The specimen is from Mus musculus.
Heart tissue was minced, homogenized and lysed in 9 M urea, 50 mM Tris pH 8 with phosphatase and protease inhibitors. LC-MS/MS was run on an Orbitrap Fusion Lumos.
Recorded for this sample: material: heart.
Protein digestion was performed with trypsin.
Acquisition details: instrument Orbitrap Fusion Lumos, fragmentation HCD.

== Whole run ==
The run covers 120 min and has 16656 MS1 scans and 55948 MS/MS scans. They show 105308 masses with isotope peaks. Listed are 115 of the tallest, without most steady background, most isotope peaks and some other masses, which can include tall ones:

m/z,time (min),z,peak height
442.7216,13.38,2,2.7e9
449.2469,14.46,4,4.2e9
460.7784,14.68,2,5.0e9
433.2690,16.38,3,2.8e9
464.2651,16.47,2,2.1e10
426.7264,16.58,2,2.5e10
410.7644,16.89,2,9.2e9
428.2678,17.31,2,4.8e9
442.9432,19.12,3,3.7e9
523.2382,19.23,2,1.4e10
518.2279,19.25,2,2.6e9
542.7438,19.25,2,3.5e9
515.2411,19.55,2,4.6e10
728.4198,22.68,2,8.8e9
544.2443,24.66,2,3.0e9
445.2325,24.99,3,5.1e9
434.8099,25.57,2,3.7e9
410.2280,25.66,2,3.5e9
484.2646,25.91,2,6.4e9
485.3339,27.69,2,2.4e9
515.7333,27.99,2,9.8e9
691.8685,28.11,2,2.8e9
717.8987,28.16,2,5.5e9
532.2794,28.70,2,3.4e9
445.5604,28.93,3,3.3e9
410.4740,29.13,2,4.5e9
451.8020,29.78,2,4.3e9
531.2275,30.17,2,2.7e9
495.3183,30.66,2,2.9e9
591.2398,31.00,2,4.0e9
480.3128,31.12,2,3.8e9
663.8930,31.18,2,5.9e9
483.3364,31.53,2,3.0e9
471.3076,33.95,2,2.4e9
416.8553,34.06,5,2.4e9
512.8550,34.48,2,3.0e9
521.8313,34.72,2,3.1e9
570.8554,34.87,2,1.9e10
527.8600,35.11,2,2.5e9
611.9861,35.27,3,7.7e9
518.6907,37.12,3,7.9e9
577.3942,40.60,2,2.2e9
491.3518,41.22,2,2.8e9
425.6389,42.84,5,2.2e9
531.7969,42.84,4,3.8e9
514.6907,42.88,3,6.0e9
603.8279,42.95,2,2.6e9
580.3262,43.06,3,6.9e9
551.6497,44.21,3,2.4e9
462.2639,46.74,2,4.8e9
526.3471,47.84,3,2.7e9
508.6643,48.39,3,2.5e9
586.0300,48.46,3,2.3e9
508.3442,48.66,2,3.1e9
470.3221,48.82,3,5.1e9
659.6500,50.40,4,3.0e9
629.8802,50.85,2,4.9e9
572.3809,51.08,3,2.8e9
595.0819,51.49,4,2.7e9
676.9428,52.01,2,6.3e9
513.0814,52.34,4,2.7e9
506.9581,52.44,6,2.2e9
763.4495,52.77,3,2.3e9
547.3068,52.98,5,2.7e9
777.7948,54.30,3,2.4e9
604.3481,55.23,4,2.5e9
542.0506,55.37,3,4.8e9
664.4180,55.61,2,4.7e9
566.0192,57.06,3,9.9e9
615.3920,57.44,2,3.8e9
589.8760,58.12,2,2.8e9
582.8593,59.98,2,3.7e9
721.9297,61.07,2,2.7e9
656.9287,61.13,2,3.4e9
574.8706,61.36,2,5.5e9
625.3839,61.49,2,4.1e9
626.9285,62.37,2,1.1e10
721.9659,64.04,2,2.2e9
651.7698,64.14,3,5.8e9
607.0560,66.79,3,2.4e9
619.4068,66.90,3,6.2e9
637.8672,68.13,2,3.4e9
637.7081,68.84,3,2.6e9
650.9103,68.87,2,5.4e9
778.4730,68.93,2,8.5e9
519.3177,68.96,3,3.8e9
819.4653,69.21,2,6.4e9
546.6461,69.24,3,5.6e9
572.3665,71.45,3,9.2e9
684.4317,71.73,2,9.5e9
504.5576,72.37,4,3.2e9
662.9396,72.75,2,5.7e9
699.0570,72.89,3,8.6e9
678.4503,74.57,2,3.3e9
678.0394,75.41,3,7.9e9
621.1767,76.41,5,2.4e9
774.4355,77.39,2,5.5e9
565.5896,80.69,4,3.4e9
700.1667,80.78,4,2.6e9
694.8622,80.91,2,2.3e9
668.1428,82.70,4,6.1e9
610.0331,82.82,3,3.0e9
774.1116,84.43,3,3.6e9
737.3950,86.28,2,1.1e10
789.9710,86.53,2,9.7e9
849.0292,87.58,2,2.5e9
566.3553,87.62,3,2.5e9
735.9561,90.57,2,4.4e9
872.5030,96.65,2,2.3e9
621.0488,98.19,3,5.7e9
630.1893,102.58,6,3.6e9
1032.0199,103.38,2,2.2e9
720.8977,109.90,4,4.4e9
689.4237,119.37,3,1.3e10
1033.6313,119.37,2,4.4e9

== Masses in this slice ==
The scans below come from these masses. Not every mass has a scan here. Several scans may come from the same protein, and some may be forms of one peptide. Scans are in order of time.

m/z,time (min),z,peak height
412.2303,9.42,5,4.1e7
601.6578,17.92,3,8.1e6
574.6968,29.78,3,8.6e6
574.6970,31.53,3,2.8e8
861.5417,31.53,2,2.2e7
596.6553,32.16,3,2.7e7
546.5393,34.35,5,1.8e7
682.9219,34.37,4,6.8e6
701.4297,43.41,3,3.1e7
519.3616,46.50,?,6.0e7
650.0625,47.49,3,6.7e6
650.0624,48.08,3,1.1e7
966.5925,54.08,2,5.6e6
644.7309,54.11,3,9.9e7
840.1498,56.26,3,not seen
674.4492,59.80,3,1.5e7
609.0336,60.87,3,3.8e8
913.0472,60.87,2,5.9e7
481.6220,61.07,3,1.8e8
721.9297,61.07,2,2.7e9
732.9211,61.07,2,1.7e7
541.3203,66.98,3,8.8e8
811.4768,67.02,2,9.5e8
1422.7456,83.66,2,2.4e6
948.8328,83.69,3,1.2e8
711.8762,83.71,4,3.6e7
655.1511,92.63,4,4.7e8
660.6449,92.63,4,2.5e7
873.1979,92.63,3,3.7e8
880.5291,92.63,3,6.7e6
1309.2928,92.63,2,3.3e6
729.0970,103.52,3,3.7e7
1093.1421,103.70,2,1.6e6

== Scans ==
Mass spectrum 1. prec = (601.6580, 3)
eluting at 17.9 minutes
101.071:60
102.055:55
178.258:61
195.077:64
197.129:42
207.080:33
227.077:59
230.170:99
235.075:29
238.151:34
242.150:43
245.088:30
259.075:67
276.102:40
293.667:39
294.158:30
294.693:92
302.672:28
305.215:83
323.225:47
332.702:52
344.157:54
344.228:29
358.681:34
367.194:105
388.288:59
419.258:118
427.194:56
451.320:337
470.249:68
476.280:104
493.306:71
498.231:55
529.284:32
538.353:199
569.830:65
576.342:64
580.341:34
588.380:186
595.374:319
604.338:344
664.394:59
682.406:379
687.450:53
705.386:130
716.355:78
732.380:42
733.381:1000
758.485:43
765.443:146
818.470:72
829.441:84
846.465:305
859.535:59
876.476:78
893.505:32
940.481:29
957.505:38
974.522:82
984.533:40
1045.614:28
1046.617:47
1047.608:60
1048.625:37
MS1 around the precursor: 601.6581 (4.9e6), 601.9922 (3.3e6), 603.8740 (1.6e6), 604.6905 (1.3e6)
Peak assignments: 451.320 y1+, 538.353 y2+, 595.374 y3+, 682.406 y4+, 829.441 y5+, 957.505 y6+, 419.258 b1+, 476.280 b2+, 604.338 b3+, 733.381 b4+, 846.465 b5+, 974.522 b6+, 664.394 y4-H2O+, 332.702 y4-H2O++, 765.443 y5-CH4SO+, 893.505 y6-CH4SO+, 940.481 y6-NH3+, 470.249 y6-H2O++, 716.355 b4-NH3+, 576.342 a3+, 705.386 a4+, 818.470 a5+, 207.080 int(M(+15.99)S-CO), 235.075 int(M(+15.99)S), 242.150 int(IQ), 276.102 int(QM(+15.99)), 101.071 immonium Q, 102.055 immonium E, 305.215 tag ion
Likeliest peptide: (+304.21)-NGQEIQM(+15.99)SGSK(+304.21)
Certainty: near certain
Alternative assignments: nothing close

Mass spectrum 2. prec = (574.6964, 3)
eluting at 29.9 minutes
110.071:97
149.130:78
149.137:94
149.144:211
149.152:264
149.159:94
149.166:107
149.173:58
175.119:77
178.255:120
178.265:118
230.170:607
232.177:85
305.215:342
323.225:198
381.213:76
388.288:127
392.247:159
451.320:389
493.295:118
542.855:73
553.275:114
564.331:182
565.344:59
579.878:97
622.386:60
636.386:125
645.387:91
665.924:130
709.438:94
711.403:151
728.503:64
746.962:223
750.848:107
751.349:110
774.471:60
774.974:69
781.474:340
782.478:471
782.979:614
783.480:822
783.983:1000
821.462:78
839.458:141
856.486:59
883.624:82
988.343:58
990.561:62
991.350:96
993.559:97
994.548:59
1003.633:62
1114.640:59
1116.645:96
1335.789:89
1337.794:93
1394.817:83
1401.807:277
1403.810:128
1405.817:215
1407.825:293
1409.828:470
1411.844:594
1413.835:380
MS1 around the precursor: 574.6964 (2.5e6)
Peak assignments: 451.320 y1+, 883.624 y2+, 579.878 y4++, 665.924 y6++, 392.247 b1+, 493.295 b2+, 564.331 b3+, 711.403 b4+, 839.458 b5+, 636.386 b6++, 305.215 tag ion
Likeliest peptide: (+304.21)-STAFQK(+304.21)K(+304.21)
Certainty: very likely
Alternative assignments: nothing close

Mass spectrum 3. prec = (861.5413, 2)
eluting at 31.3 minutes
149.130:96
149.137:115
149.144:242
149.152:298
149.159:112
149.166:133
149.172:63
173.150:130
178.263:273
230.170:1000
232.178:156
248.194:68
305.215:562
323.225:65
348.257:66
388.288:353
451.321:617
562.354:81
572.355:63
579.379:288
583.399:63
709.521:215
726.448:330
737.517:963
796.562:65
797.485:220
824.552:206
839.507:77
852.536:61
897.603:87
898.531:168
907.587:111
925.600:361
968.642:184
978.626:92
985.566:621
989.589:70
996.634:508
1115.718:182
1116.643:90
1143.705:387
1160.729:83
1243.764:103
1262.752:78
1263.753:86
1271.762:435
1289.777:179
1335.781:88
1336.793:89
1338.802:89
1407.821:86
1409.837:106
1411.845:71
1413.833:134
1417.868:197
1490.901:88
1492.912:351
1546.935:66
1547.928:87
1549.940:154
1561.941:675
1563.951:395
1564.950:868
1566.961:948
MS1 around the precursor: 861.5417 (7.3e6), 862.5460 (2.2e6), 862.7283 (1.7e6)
Peak assignments: 451.321 y1+, 579.379 y2+, 726.448 y3+, 797.485 y4+, 898.531 y5+, 985.566 y6+, 737.517 b1+, 824.552 b2+, 925.600 b3+, 996.634 b4+, 1143.705 b5+, 572.355 b5++, 1271.762 b6+, 562.354 y2-NH3+, 907.587 b3-H2O+, 978.626 b4-H2O+, 709.521 a1+, 796.562 a2+, 897.603 a3+, 968.642 a4+, 1243.764 a6+, 852.536 p-H2O++, 305.215 tag ion
Likeliest peptide: (+304.21)-K(+304.21)STAFQK(+304.21)
Certainty: near certain
Alternative assignments: nothing close

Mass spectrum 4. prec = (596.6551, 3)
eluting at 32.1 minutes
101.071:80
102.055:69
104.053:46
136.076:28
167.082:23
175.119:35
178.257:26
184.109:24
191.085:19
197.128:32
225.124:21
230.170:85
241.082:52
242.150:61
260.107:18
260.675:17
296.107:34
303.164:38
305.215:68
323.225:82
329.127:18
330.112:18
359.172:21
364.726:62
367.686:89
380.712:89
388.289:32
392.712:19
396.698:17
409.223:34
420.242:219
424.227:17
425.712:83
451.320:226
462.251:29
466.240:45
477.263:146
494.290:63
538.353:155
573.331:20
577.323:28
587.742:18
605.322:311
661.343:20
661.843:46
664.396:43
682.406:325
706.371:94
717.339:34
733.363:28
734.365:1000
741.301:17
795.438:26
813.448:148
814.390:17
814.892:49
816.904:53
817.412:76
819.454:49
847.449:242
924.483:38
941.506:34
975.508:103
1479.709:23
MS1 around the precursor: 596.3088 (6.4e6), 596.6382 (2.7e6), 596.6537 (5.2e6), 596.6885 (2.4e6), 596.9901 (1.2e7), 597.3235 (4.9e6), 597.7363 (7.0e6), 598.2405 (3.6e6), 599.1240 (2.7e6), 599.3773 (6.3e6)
Compared with scan 1, this peptide measures about 15.01 Da lighter. The peaks in common include that scan's y1+, y2+ and y4+.
Peak assignments: 451.320 y1+, 538.353 y2+, 682.406 y4+, 813.448 y5+, 941.506 y6+, 420.242 b1+, 477.263 b2+, 605.322 b3+, 734.365 b4+, 847.449 b5+, 975.508 b6+, 260.675 y2-H2O++, 664.396 y4-H2O+, 795.438 y5-H2O+, 924.483 y6-NH3+, 462.251 y6-H2O++, 717.339 b4-NH3+, 577.323 a3+, 706.371 a4+, 819.454 a5+, 242.150 int(IQ), 260.107 int(QM), 101.071 immonium Q, 102.055 immonium E, 104.053 immonium M, 305.215 tag ion
Likeliest peptide: (+304.21)-N(+0.98)GQEIQMSGSK(+304.21)
Certainty: near certain
Alternative assignments: nothing close

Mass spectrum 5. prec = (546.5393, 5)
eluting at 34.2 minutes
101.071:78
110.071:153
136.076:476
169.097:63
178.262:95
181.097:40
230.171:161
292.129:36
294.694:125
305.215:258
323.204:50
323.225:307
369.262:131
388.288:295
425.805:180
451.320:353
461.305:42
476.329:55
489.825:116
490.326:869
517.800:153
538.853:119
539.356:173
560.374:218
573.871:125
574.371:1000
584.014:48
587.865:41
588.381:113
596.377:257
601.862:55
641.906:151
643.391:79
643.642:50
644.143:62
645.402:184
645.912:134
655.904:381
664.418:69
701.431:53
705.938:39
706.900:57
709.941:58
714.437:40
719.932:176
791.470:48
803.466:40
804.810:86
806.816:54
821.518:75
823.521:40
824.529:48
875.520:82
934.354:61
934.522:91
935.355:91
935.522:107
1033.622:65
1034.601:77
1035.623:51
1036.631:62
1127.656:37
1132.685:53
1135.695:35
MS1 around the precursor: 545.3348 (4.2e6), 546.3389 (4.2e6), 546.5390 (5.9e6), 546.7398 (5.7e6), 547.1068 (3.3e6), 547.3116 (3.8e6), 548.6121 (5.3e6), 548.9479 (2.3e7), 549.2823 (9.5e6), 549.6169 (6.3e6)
Peak assignments: 451.320 y1+, 588.381 y2+, 294.694 y2++, 645.402 y3+, 323.204 y3++, 539.356 y4++, 596.377 y5++, 645.912 y6++, 709.941 y7++, 791.470 y8++, 875.520 y10++, 584.014 y10+++, 369.262 b1++, 425.805 b2++, 490.326 b3++, 538.853 b4++, 574.371 b5++, 655.904 b6++, 719.932 b7++, 714.437 b11+++, 587.865 y5-NH3++, 701.431 y7-NH3++, 169.097 int(PA), 292.129 int(YQ), 101.071 immonium Q, 110.071 immonium H, 136.076 immonium Y, 305.215 tag ion
Likeliest peptide: (+304.21)-K(+304.21)LEPAYQVNK(+304.21)GHK(+304.21)
Certainty: near certain
Alternative assignments: nothing close

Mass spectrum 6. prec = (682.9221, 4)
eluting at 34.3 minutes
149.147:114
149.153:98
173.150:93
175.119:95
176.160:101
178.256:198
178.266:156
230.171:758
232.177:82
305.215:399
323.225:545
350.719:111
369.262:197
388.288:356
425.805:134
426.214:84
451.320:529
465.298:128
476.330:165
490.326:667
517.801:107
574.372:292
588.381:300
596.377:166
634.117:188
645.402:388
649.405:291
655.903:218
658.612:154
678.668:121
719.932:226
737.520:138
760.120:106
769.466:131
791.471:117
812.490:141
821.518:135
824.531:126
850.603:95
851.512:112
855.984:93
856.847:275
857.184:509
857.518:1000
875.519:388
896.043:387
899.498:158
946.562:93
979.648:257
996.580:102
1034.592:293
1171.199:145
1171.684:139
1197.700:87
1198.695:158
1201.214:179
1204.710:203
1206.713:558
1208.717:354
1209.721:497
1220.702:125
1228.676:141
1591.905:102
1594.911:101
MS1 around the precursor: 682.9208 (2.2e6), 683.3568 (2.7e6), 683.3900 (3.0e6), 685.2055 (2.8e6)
The same neutral mass as scan 5, at another charge and at about the same time. Recurring here: scan 5's b6++, b7++, y1+, y2+, y3+, y5++, y8++ and y10++.
Peak assignments: 451.320 y1+, 588.381 y2+, 645.402 y3+, 596.377 y5++, 791.471 y8++, 875.519 y10++, 996.580 y12++, 737.520 b1+, 369.262 b1++, 850.603 b2+, 425.805 b2++, 979.648 b3+, 490.326 b3++, 574.372 b5++, 655.903 b6++, 719.932 b7++, 769.466 b8++, 760.120 b12+++, 678.668 p-NH3++++, 305.215 tag ion
Likeliest peptide: (+304.21)-K(+304.21)LEPAYQVNK(+304.21)GHK(+304.21)
Certainty: near certain
Alternative assignments: nothing close

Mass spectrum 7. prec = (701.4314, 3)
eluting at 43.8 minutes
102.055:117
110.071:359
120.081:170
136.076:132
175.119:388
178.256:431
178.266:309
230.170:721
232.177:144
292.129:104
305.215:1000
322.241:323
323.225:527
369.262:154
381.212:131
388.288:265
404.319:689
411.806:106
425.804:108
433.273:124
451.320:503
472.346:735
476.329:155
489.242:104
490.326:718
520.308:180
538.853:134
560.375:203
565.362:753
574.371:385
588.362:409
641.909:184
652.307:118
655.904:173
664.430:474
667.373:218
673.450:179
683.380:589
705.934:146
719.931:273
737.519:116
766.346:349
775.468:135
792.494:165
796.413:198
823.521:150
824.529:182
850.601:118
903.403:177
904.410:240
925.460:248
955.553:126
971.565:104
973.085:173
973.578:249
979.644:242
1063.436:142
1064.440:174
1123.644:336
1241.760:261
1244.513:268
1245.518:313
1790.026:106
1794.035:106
Compared with scan 6, this peptide measures about 626.39 Da lighter. Shared peaks include scan 6's b2+, b2++, b3+, b3++, b5++, b6++, b7++ and y1+.
Peak assignments: 451.320 y1+, 565.362 y2+, 664.430 y3+, 792.494 y4+, 955.553 y5+, 1123.644 y7+, 737.519 b1+, 369.262 b1++, 850.601 b2+, 425.804 b2++, 979.644 b3+, 490.326 b3++, 538.853 b4++, 574.371 b5++, 655.904 b6++, 719.931 b7++, 775.468 y4-NH3+, 102.055 immonium E, 136.076 immonium Y, 305.215 tag ion
Likeliest peptide: (+304.21)-K(+304.21)LEPAYQVNK(+304.21)
Certainty: near certain
Alternative assignments: nothing close

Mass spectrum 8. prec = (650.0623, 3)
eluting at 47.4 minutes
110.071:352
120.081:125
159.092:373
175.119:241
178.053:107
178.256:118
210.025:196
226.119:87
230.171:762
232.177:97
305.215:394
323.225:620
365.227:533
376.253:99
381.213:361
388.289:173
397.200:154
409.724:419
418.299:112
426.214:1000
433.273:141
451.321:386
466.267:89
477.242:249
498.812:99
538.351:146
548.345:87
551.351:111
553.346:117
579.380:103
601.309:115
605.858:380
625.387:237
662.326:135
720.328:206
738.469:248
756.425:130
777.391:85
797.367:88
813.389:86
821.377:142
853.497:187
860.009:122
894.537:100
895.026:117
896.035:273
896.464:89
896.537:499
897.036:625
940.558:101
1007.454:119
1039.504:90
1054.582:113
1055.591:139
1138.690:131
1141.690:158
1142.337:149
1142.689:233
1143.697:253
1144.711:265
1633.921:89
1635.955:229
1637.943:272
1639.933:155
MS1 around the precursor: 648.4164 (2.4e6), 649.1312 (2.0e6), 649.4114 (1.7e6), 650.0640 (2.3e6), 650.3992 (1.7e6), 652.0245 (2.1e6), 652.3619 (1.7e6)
Peak assignments: 451.321 y1+, 538.351 y2+, 625.387 y3+, 738.469 y4+, 853.497 y5+, 498.812 b3++, 548.345 b4++, 605.858 b5++, 159.092 immonium W, 305.215 tag ion
Likeliest peptide: (+304.21)-GK(+304.21)W(+15.99)VDLSSK(+304.21)
Certainty: likely
Alternative assignments: nothing close

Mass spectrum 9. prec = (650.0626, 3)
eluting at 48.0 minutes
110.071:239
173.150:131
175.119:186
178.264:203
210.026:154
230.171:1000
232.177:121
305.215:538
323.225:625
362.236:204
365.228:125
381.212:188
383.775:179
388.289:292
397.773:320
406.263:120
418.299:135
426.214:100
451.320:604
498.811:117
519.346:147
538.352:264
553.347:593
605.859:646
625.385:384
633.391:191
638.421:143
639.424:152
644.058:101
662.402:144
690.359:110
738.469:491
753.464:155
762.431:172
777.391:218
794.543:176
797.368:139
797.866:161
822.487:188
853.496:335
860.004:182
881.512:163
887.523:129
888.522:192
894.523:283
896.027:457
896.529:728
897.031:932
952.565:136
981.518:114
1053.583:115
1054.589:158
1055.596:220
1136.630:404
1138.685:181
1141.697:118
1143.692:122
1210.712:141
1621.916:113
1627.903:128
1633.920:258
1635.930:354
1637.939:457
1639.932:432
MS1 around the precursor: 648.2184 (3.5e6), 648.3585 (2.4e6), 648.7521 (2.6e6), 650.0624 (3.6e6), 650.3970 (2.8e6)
Peak assignments: 451.320 y1+, 538.352 y2+, 625.385 y3+, 738.469 y4+, 853.496 y5+, 952.565 y6+, 362.236 b1+, 794.543 b2+, 397.773 b2++, 498.811 b3++, 1210.712 b5+, 605.859 b5++, 662.402 b6++, 1136.630 y7-H2O+, 644.058 p-H2O+++, 305.215 tag ion
Likeliest peptide: (+304.21)-GK(+304.21)W(+15.99)VDLSSK(+304.21)
Certainty: very likely
Alternative assignments: nothing close

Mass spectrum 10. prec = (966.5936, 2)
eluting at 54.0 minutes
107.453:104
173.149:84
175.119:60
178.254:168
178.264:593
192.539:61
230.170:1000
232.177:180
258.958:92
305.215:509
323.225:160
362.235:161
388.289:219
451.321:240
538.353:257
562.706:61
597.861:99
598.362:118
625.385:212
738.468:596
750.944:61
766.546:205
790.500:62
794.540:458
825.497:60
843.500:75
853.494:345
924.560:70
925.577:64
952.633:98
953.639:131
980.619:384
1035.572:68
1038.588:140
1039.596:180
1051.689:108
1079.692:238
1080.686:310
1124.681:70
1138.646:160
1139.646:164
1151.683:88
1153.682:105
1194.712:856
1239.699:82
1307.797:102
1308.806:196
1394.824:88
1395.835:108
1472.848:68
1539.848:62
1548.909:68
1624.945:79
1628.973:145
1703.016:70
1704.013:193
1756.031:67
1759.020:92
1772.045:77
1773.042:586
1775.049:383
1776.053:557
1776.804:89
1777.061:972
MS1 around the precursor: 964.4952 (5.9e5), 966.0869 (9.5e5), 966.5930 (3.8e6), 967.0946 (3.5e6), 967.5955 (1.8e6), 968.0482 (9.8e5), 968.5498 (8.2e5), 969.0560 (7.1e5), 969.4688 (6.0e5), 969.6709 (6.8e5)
Relative to scan 9, the neutral mass is about 15.99 Da lighter. The peaks in common include scan 9's b1+, b2+, y1+, y2+, y3+, y4+ and y5+. Shifted by that mass, divided by the ion's charge: that scan's b5+ to 1194.712, b5++ to 597.861.
Peak assignments: 451.321 y1+, 538.353 y2+, 625.385 y3+, 738.468 y4+, 853.494 y5+, 1138.646 y7+, 362.235 b1+, 794.540 b2+, 980.619 b3+, 1079.692 b4+, 1194.712 b5+, 597.861 b5++, 1307.797 b6+, 1394.824 b7+, 766.546 a2+, 1051.689 a4+, 305.215 tag ion, 598.362 b5++ isotope, 1080.686 b4+ isotope, 1139.646 y7+ isotope, 1395.835 b7+ isotope
Likeliest peptide: (+304.21)-GK(+304.21)WVDLSSK(+304.21)
Certainty: near certain
Alternative assignments: nothing close

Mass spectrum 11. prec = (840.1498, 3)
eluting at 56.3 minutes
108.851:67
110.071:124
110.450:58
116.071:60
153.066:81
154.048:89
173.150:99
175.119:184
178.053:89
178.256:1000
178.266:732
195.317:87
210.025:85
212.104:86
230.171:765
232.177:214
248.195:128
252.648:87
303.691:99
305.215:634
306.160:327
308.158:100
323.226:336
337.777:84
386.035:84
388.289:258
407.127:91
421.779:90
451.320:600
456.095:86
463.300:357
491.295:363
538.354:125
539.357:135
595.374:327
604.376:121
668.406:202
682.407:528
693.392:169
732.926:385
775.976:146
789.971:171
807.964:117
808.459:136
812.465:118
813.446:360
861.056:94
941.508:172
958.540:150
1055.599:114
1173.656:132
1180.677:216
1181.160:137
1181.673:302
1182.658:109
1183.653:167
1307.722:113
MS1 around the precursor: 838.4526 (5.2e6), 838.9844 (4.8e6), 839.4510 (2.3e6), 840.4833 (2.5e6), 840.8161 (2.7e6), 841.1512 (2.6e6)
Against scan 1, the neutral mass is about 715.48 Da heavier. Recurring here: scan 1's y1+, y2+, y3+ and y4+.
Peak assignments: 451.320 y1+, 538.354 y2+, 595.374 y3+, 682.407 y4+, 813.446 y5+, 941.508 y6+, 491.295 b1+, 604.376 b2+, 668.406 b6++, 732.926 b7++, 463.300 a1+, 305.215 tag ion
Likeliest peptide: (+304.21)-WLK(+304.21)NGQEIQMSGSK(+304.21)
Certainty: near certain
Alternative assignments: nothing close

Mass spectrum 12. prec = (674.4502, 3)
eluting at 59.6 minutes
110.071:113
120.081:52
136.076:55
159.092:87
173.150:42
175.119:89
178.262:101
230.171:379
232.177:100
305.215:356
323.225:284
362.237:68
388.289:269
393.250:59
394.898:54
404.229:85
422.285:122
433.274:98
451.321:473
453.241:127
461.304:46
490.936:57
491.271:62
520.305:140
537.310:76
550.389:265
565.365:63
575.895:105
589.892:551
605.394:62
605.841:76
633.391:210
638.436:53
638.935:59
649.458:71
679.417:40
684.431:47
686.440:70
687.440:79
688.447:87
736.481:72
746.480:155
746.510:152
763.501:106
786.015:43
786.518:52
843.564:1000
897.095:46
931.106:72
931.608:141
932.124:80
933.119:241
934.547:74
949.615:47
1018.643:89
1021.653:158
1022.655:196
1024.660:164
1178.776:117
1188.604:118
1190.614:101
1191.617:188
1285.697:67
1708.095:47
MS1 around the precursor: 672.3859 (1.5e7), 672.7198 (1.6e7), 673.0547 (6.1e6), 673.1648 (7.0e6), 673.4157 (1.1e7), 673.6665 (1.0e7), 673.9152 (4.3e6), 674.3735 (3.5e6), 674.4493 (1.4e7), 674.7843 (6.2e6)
Peak assignments: 451.321 y1+, 550.389 y2+, 649.458 y3+, 746.510 y4+, 843.564 y5+, 422.285 y5++, 638.436 y6++, 362.237 b1+, 433.274 b2+, 520.305 b3+, 633.391 b4+, 746.480 b5+, 1178.776 b6+, 589.892 b6++, 736.481 b9++, 786.015 b10++, 786.518 y9-NH3++, 605.394 a4+, 393.250 int(PPVV), 305.215 tag ion, 638.935 y6++ isotope
Likeliest peptide: (+304.21)-GASLLK(+304.21)PPVVK(+304.21)
Certainty: near certain
Alternative assignments: nothing close

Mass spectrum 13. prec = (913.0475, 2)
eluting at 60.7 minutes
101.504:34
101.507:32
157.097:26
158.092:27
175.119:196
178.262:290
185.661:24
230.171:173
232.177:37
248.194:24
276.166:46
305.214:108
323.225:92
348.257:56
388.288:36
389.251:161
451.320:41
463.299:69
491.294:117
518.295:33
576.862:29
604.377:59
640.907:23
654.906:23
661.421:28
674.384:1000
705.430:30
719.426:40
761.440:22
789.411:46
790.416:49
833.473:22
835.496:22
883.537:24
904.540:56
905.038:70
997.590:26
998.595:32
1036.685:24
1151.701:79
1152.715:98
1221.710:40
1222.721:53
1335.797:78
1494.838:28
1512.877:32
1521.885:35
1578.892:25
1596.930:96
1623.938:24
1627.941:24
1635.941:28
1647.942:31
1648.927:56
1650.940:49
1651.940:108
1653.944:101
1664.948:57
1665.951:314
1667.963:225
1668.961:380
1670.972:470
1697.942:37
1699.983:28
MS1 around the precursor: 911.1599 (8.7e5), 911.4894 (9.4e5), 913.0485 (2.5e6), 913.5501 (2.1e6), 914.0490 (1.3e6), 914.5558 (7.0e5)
Peak assignments: 175.119 y1+, 276.166 y2+, 389.251 y3+, 518.295 y4+, 674.384 y6+, 789.411 y7+, 1221.710 y8+, 491.294 b1+, 604.377 b2+, 1036.685 b3+, 1151.701 b4+, 158.092 y1-NH3+, 463.299 a1+, 904.540 p-NH3++, 661.421 int(LK(+304.21)D), 305.214 tag ion, 905.038 p-NH3++ isotope, 1222.721 y8+ isotope
Likeliest peptide: (+304.21)-WLK(+304.21)DGVELTR
Certainty: near certain
Alternative assignments: nothing close

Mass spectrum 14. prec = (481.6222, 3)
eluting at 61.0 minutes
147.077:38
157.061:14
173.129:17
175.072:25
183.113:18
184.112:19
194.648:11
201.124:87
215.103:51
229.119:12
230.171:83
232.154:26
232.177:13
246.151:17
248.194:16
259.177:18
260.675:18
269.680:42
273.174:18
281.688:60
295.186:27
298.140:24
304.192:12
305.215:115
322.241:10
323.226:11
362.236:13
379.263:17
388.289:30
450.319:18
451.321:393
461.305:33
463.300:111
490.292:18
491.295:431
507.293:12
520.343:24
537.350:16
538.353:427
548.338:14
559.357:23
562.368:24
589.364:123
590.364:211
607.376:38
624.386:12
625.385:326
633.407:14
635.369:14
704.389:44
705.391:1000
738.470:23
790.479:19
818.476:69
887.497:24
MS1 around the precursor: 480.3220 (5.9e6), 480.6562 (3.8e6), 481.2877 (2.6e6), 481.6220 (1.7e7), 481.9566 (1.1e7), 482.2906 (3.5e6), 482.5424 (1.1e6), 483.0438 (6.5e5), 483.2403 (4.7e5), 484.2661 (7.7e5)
Compared with scan 10, the neutral mass is about 489.33 Da lighter. The peaks in common include scan 10's y1+, y2+, y3+ and y4+. Moved by the same mass: that scan's b3+ to 491.295 (b1+ here), b4+ to 590.364 (b2+ here), b5+ to 705.391 (b3+ here), b6+ to 818.476 (b4+ here).
Peak assignments: 451.321 y1+, 538.353 y2+, 269.680 y2++, 625.385 y3+, 738.470 y4+, 491.295 b1+, 590.364 b2+, 705.391 b3+, 818.476 b4+, 520.343 y2-H2O+, 260.675 y2-H2O++, 607.376 y3-H2O+, 304.192 y3-H2O++, 887.497 b5-H2O+, 463.300 a1+, 562.368 a2+, 790.479 a4+, 147.077 int(SS-CO), 157.061 int(SS-H2O), 173.129 int(LS-CO), 175.072 int(SS), 183.113 int(LS-H2O), 201.124 int(LS), 215.103 int(VD), 229.119 int(DL), 305.215 tag ion
Likeliest peptide: (+304.21)-WVDLSSK(+304.21)
Certainty: near certain
Alternative assignments: nothing close

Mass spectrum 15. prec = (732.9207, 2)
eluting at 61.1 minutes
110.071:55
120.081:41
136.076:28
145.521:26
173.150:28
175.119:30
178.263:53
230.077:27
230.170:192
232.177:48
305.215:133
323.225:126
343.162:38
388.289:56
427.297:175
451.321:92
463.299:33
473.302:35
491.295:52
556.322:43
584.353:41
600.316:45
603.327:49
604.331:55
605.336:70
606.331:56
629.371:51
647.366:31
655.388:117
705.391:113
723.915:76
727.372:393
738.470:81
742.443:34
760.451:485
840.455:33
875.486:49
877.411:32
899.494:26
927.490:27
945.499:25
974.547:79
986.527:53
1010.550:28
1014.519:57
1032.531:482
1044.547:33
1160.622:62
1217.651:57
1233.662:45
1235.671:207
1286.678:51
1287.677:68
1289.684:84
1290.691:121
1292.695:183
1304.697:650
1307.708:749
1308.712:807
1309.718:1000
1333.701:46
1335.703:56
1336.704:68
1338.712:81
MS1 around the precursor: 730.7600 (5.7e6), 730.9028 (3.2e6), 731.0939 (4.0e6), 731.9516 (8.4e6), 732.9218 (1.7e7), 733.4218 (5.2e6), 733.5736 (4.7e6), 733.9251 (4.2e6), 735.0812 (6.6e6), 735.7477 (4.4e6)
Peak assignments: 451.321 y1+, 738.470 y4+, 875.486 y5+, 974.547 y6+, 491.295 b1+, 727.372 b3+, 840.455 b4+, 927.490 b5+, 1014.519 b6+, 463.299 a1+, 899.494 a5+, 986.527 a6+, 723.915 p-H2O++, 305.215 tag ion
Likeliest peptide: (+304.21)-WVDLSSK(+304.21), carrying a sodium ion in place of a proton (+21.982 Da) at an undetermined site
Certainty: toss-up
Alternative assignments: nothing close

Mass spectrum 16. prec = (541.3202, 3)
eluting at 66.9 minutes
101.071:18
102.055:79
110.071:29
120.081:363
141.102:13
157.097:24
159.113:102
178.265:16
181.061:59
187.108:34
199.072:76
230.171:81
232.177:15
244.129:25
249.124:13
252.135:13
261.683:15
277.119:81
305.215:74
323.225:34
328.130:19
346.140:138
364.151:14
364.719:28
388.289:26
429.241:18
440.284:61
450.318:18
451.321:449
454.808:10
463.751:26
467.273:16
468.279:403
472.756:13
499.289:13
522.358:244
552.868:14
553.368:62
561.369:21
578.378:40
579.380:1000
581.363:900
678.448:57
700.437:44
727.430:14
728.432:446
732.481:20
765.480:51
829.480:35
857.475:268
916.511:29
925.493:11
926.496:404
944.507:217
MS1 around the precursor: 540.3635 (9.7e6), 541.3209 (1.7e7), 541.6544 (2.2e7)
Peak assignments: 451.321 y1+, 522.358 y2+, 261.683 y2++, 579.380 y3+, 678.448 y4+, 765.480 y5+, 468.279 b1+, 581.363 b2+, 728.432 b3+, 857.475 b4+, 944.507 b5+, 561.369 y3-H2O+, 926.496 b5-H2O+, 440.284 a1+, 553.368 a2+, 700.437 a3+, 829.480 a4+, 916.511 a5+, 157.097 int(VG), 159.113 int(SV-CO), 187.108 int(SV), 244.129 int(SVG), 249.124 int(FE-CO), 277.119 int(FE), 346.140 int(FES-H2O), 364.151 int(FES), 102.055 immonium E, 120.081 immonium F, 305.215 tag ion
Likeliest peptide: (+304.21)-YIFESVGAK(+304.21)
Certainty: near certain
Alternative assignments: nothing close

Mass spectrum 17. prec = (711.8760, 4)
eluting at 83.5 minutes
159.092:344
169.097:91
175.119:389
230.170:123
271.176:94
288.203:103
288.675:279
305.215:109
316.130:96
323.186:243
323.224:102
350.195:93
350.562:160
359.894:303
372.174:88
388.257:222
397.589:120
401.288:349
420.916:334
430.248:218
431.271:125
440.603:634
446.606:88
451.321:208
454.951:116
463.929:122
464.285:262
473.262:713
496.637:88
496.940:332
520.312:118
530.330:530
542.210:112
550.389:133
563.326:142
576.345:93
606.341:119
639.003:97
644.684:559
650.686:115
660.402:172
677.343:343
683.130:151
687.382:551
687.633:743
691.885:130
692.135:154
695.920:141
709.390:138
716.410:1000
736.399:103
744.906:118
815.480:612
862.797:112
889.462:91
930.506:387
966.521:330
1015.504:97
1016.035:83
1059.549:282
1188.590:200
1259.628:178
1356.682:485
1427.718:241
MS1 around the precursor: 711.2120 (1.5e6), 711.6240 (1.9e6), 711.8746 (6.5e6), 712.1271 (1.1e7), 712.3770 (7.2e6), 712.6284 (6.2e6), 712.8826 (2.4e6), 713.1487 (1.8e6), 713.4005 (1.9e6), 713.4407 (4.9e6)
Peak assignments: 175.119 y1+, 288.203 y2+, 401.288 y3+, 530.330 y4+, 716.410 y5+, 815.480 y6+, 930.506 y7+, 1059.549 y8+, 1188.590 y9+, 1259.628 y10+, 1356.682 y11+, 1427.718 y12+, 576.345 b2+, 288.675 b2++, 372.174 b3++, 430.248 b5+++, 709.390 b6++, 473.262 b6+++, 744.906 b7++, 496.940 b7+++, 639.003 b11+++, 1015.504 b12++, 677.343 b12+++, 271.176 y2-NH3+, 350.195 y5-NH3++, 323.186 b3-H3PO4++, 660.402 b6-H3PO4++, 695.920 b7-H3PO4++, 736.399 b7-NH3++, 966.521 b12-H3PO4++, 687.382 p-H3PO4++++, 169.097 int(AP), 316.130 int(WE), 542.210 int(PAEED), 159.092 immonium W, 305.215 tag ion, 687.633 p-H3PO4++++ isotope
Likeliest peptide: (+304.21)-RDS(+79.97)K(+304.21)LEAPAEEDVWEILR
Certainty: near certain
Alternative assignments: nothing close

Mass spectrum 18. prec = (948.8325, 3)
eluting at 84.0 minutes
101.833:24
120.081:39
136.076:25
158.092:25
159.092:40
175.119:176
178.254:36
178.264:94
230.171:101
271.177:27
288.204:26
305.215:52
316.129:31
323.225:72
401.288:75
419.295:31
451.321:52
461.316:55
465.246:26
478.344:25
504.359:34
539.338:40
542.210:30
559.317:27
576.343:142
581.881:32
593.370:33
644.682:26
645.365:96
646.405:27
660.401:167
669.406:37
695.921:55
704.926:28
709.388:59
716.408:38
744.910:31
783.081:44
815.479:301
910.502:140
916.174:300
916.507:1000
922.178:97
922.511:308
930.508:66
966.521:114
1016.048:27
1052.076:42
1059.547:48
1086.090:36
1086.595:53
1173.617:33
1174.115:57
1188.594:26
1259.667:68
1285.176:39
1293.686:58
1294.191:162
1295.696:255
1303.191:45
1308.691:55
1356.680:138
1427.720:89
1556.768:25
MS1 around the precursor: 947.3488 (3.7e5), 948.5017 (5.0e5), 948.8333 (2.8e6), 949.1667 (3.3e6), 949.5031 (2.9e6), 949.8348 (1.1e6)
Same neutral mass as scan 17, at another charge and at about the same time. Recurring here: scan 17's y3+, y5+, y6+, y7+, y8+, y9+, y11+ and y12+.
Peak assignments: 175.119 y1+, 288.204 y2+, 401.288 y3+, 716.408 y5+, 815.479 y6+, 930.508 y7+, 1059.547 y8+, 1188.594 y9+, 1356.680 y11+, 1427.720 y12+, 1556.768 y13+, 461.316 b1+, 576.343 b2+, 709.388 b6++, 744.910 b7++, 158.092 y1-NH3+, 271.177 y2-NH3+, 1086.090 y16-H3PO4++, 559.317 b2-NH3+, 645.365 b3-H3PO4+, 539.338 b4-H3PO4++, 660.401 b6-H3PO4++, 695.921 b7-H3PO4++, 966.521 b12-H3PO4++, 1016.048 b13-H3PO4++, 1173.617 b15-H3PO4++, 916.174 p-H3PO4+++, 316.129 int(WE), 542.210 int(PAEED), 159.092 immonium W, 305.215 tag ion, 1086.595 y16-H3PO4++ isotope, 1174.115 b15-H3PO4++ isotope
Likeliest peptide: (+304.21)-RDS(+79.97)K(+304.21)LEAPAEEDVWEILR
Certainty: near certain
Alternative assignments: nothing close

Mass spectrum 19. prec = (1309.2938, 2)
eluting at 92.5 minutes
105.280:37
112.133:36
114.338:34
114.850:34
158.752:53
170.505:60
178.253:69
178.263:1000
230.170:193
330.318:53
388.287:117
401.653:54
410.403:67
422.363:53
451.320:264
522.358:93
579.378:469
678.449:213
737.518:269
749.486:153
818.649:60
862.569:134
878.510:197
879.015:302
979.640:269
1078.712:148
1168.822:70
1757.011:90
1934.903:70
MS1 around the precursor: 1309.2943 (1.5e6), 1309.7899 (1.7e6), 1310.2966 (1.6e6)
Peak assignments: 451.320 y1+, 522.358 y2+, 579.378 y3+, 678.449 y4+, 749.486 y5+, 862.569 y6+, 737.518 b1+, 979.640 b3+, 1078.712 b4+, 878.510 b10++, 879.015 b10++ isotope
Likeliest peptide: (+304.21)-K(+304.21)LEVYQSIADLAVGAK(+304.21)
Certainty: near certain
Alternative assignments: nothing close

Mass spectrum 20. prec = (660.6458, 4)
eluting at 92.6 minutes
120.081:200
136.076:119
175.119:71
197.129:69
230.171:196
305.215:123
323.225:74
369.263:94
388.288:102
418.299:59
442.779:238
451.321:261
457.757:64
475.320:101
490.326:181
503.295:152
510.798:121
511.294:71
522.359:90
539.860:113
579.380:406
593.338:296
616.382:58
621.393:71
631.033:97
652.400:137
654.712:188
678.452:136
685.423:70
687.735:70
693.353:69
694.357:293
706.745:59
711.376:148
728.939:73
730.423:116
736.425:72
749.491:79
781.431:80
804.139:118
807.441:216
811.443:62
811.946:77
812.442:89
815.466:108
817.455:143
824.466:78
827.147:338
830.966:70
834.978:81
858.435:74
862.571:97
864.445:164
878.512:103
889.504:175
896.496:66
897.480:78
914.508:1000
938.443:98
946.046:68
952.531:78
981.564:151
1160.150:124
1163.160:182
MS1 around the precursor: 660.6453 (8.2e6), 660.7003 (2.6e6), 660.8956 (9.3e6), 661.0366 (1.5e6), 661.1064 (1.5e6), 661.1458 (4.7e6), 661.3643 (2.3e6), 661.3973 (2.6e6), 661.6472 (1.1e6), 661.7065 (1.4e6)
Relative to scan 19, this peptide measures about 21.98 Da heavier. Shared peaks include scan 19's y1+, y2+, y3+, y4+, y5+ and y6+. Moved by the same mass, divided by the ion's charge: that scan's b10++ to 889.504.
Peak assignments: 451.321 y1+, 522.359 y2+, 579.380 y3+, 678.452 y4+, 749.491 y5+, 862.571 y6+, 781.431 y12++, 830.966 y13++, 369.263 b1++, 490.326 b3++, 539.860 b4++, 621.393 b5++, 685.423 b6++, 728.939 b7++, 889.504 b10++, 946.046 b11++, 981.564 b12++, 136.076 immonium Y, 305.215 tag ion
Likeliest peptide: (+304.21)-K(+304.21)LEVYQSIADLAVGAK(+304.21) + a sodium ion in place of a proton (+21.982 Da) (site open)
Certainty: very likely
Alternative assignments: nothing close

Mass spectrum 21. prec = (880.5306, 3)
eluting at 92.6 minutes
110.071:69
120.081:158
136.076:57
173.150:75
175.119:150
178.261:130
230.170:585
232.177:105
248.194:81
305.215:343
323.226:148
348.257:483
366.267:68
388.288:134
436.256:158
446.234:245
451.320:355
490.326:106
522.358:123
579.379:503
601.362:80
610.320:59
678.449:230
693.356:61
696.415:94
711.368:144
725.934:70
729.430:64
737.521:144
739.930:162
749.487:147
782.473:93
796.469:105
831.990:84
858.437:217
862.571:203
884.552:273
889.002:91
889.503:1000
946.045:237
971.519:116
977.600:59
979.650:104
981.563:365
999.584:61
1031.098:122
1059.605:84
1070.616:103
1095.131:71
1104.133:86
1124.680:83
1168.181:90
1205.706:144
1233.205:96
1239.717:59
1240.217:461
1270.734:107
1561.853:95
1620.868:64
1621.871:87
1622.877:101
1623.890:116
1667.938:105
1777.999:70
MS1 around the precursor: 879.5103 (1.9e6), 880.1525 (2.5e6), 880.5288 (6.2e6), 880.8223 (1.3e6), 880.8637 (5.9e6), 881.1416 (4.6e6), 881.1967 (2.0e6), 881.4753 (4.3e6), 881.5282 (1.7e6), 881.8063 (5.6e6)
The same neutral mass and time as scan 20, whose b10++, b11++, b12++, y2+, y3+, y4+, y5+ and y6+ recur. So this is probably the same peptide, although on its own this scan gives no match.
Peak assignments: none made
Likeliest peptide: no reliable match

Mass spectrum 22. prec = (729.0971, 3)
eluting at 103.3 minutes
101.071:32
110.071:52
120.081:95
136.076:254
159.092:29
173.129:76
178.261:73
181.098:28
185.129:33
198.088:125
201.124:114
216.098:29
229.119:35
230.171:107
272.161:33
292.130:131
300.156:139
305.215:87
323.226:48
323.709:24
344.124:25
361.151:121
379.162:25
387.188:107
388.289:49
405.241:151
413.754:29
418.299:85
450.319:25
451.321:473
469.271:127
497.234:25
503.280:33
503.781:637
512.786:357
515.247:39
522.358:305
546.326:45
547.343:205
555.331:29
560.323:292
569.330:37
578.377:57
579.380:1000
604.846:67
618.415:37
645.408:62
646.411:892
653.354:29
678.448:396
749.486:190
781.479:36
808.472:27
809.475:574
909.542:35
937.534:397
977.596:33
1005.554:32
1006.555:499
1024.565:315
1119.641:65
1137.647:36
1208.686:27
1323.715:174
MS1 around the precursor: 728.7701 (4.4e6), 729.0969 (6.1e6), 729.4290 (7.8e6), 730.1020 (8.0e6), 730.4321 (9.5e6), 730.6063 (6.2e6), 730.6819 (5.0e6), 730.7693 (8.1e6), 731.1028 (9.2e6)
Against scan 19, the neutral mass is about 432.30 Da lighter. Shared peaks include that scan's y1+, y2+, y3+, y4+ and y5+. Shifted by that mass: scan 19's b3+ to 547.343 (b2+ here), b4+ to 646.411 (b3+ here).
Peak assignments: 451.321 y1+, 522.358 y2+, 579.380 y3+, 678.448 y4+, 749.486 y5+, 977.596 y7+, 418.299 b1+, 547.343 b2+, 646.411 b3+, 809.475 b4+, 937.534 b5+, 1024.565 b6+, 1137.647 b7+, 1208.686 b8+, 1323.715 b9+, 1006.555 b6-H2O+, 1119.641 b7-H2O+, 618.415 a3+, 781.479 a4+, 909.542 a5+, 173.129 int(SI-CO), 185.129 int(IA), 198.088 int(QS-H2O), 201.124 int(SI), 216.098 int(QS), 229.119 int(EV), 272.161 int(SIA), 292.130 int(YQ), 300.156 int(IAD), 361.151 int(YQS-H2O), 379.162 int(YQS), 387.188 int(SIAD), 101.071 immonium Q, 136.076 immonium Y, 305.215 tag ion
Likeliest peptide: (+304.21)-LEVYQSIADLAVGAK(+304.21)
Certainty: near certain
Alternative assignments: nothing close

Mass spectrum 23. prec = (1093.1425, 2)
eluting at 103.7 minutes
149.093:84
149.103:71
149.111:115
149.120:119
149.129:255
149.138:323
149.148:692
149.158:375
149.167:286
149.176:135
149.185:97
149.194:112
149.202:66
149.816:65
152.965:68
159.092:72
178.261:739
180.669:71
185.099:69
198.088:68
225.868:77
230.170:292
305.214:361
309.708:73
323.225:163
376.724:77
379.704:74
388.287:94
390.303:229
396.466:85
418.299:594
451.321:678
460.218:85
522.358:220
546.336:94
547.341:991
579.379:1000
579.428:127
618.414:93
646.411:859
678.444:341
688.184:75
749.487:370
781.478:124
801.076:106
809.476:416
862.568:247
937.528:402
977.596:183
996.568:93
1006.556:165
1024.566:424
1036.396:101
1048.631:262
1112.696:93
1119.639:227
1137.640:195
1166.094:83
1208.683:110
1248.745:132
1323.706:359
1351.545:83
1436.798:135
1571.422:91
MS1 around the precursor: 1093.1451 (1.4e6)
The same neutral mass as scan 22, at another charge and at about the same time. The peaks in common include that scan's b8+, b9+, y1+, y2+, y3+, y4+, y5+ and y7+.
Peak assignments: 451.321 y1+, 522.358 y2+, 579.379 y3+, 678.444 y4+, 749.487 y5+, 862.568 y6+, 977.596 y7+, 1048.631 y8+, 1248.745 y10+, 418.299 b1+, 547.341 b2+, 646.411 b3+, 809.476 b4+, 937.528 b5+, 1024.566 b6+, 1137.640 b7+, 1208.683 b8+, 1323.706 b9+, 1436.798 b10+, 1006.556 b6-H2O+, 1119.639 b7-H2O+, 390.303 a1+, 618.414 a3+, 781.478 a4+, 996.568 a6+, 305.214 tag ion
Likeliest peptide: (+304.21)-LEVYQSIADLAVGAK(+304.21)
Certainty: near certain
Alternative assignments: nothing close

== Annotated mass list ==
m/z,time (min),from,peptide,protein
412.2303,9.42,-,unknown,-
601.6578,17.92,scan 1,(+304.21)-NGQEIQM(+15.99)SGSK(+304.21),Mybpc3
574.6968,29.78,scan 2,(+304.21)-STAFQK(+304.21)K(+304.21),Mybpc3
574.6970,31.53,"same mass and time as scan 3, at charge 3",(+304.21)-K(+304.21)STAFQK(+304.21),Mybpc3
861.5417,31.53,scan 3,(+304.21)-K(+304.21)STAFQK(+304.21),Mybpc3
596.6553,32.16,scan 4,(+304.21)-N(+0.98)GQEIQMSGSK(+304.21),Mybpc3
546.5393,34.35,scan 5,(+304.21)-K(+304.21)LEPAYQVNK(+304.21)GHK(+304.21),Mybpc3
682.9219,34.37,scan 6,(+304.21)-K(+304.21)LEPAYQVNK(+304.21)GHK(+304.21),Mybpc3
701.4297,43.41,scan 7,(+304.21)-K(+304.21)LEPAYQVNK(+304.21),Mybpc3
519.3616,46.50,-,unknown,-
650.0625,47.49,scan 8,(+304.21)-GK(+304.21)W(+15.99)VDLSSK(+304.21) (uncertain),"Mybpc3, if the peptide is right"
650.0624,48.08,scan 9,(+304.21)-GK(+304.21)W(+15.99)VDLSSK(+304.21),Mybpc3
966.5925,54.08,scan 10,(+304.21)-GK(+304.21)WVDLSSK(+304.21),Mybpc3
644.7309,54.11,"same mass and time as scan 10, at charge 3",(+304.21)-GK(+304.21)WVDLSSK(+304.21),Mybpc3
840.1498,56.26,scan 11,(+304.21)-WLK(+304.21)NGQEIQMSGSK(+304.21),Mybpc3
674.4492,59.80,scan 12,(+304.21)-GASLLK(+304.21)PPVVK(+304.21),Mybpc3
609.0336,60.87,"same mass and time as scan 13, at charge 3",(+304.21)-WLK(+304.21)DGVELTR,Mybpc3
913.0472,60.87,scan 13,(+304.21)-WLK(+304.21)DGVELTR,Mybpc3
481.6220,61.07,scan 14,(+304.21)-WVDLSSK(+304.21),Mybpc3
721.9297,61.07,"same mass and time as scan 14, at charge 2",(+304.21)-WVDLSSK(+304.21),Mybpc3
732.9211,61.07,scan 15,(+304.21)-WVDLSSK(+304.21) + a sodium ion in place of a proton (+21.982 Da) (site open) (only a guess),"Mybpc3, if the peptide is right"
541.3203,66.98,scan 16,(+304.21)-YIFESVGAK(+304.21),Mybpc3
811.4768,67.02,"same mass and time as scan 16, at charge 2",(+304.21)-YIFESVGAK(+304.21),Mybpc3
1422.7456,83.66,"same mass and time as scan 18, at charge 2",(+304.21)-RDS(+79.97)K(+304.21)LEAPAEEDVWEILR,Mybpc3
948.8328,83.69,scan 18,(+304.21)-RDS(+79.97)K(+304.21)LEAPAEEDVWEILR,Mybpc3
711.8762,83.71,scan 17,(+304.21)-RDS(+79.97)K(+304.21)LEAPAEEDVWEILR,Mybpc3
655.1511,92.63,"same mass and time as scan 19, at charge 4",(+304.21)-K(+304.21)LEVYQSIADLAVGAK(+304.21),Mybpc3
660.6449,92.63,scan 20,(+304.21)-K(+304.21)LEVYQSIADLAVGAK(+304.21) + a sodium ion in place of a proton (+21.982 Da) (site open),Mybpc3
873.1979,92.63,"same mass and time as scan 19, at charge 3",(+304.21)-K(+304.21)LEVYQSIADLAVGAK(+304.21),Mybpc3
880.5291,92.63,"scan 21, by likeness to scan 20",(+304.21)-K(+304.21)LEVYQSIADLAVGAK(+304.21) with a sodium ion in place of a proton (+21.982 Da); the site is not settled,Mybpc3
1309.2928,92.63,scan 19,(+304.21)-K(+304.21)LEVYQSIADLAVGAK(+304.21),Mybpc3
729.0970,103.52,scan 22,(+304.21)-LEVYQSIADLAVGAK(+304.21),Mybpc3
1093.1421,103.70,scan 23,(+304.21)-LEVYQSIADLAVGAK(+304.21),Mybpc3

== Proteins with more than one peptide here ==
- Scans 1, 2, 3, 4, 5, 6, 7, 9, 10, 11, 12, 13, 14, 16, 17, 18, 19, 20, 22 and 23: 14 peptides of Myosin-binding protein C, cardiac-type (Mybpc3, O70468). These scans cover residues 178-188, 192-200, 305-322, 357-376, 392-414, 482-491 and 540-555 of its 1270 residues. Scans 8 and 15 may belong here too.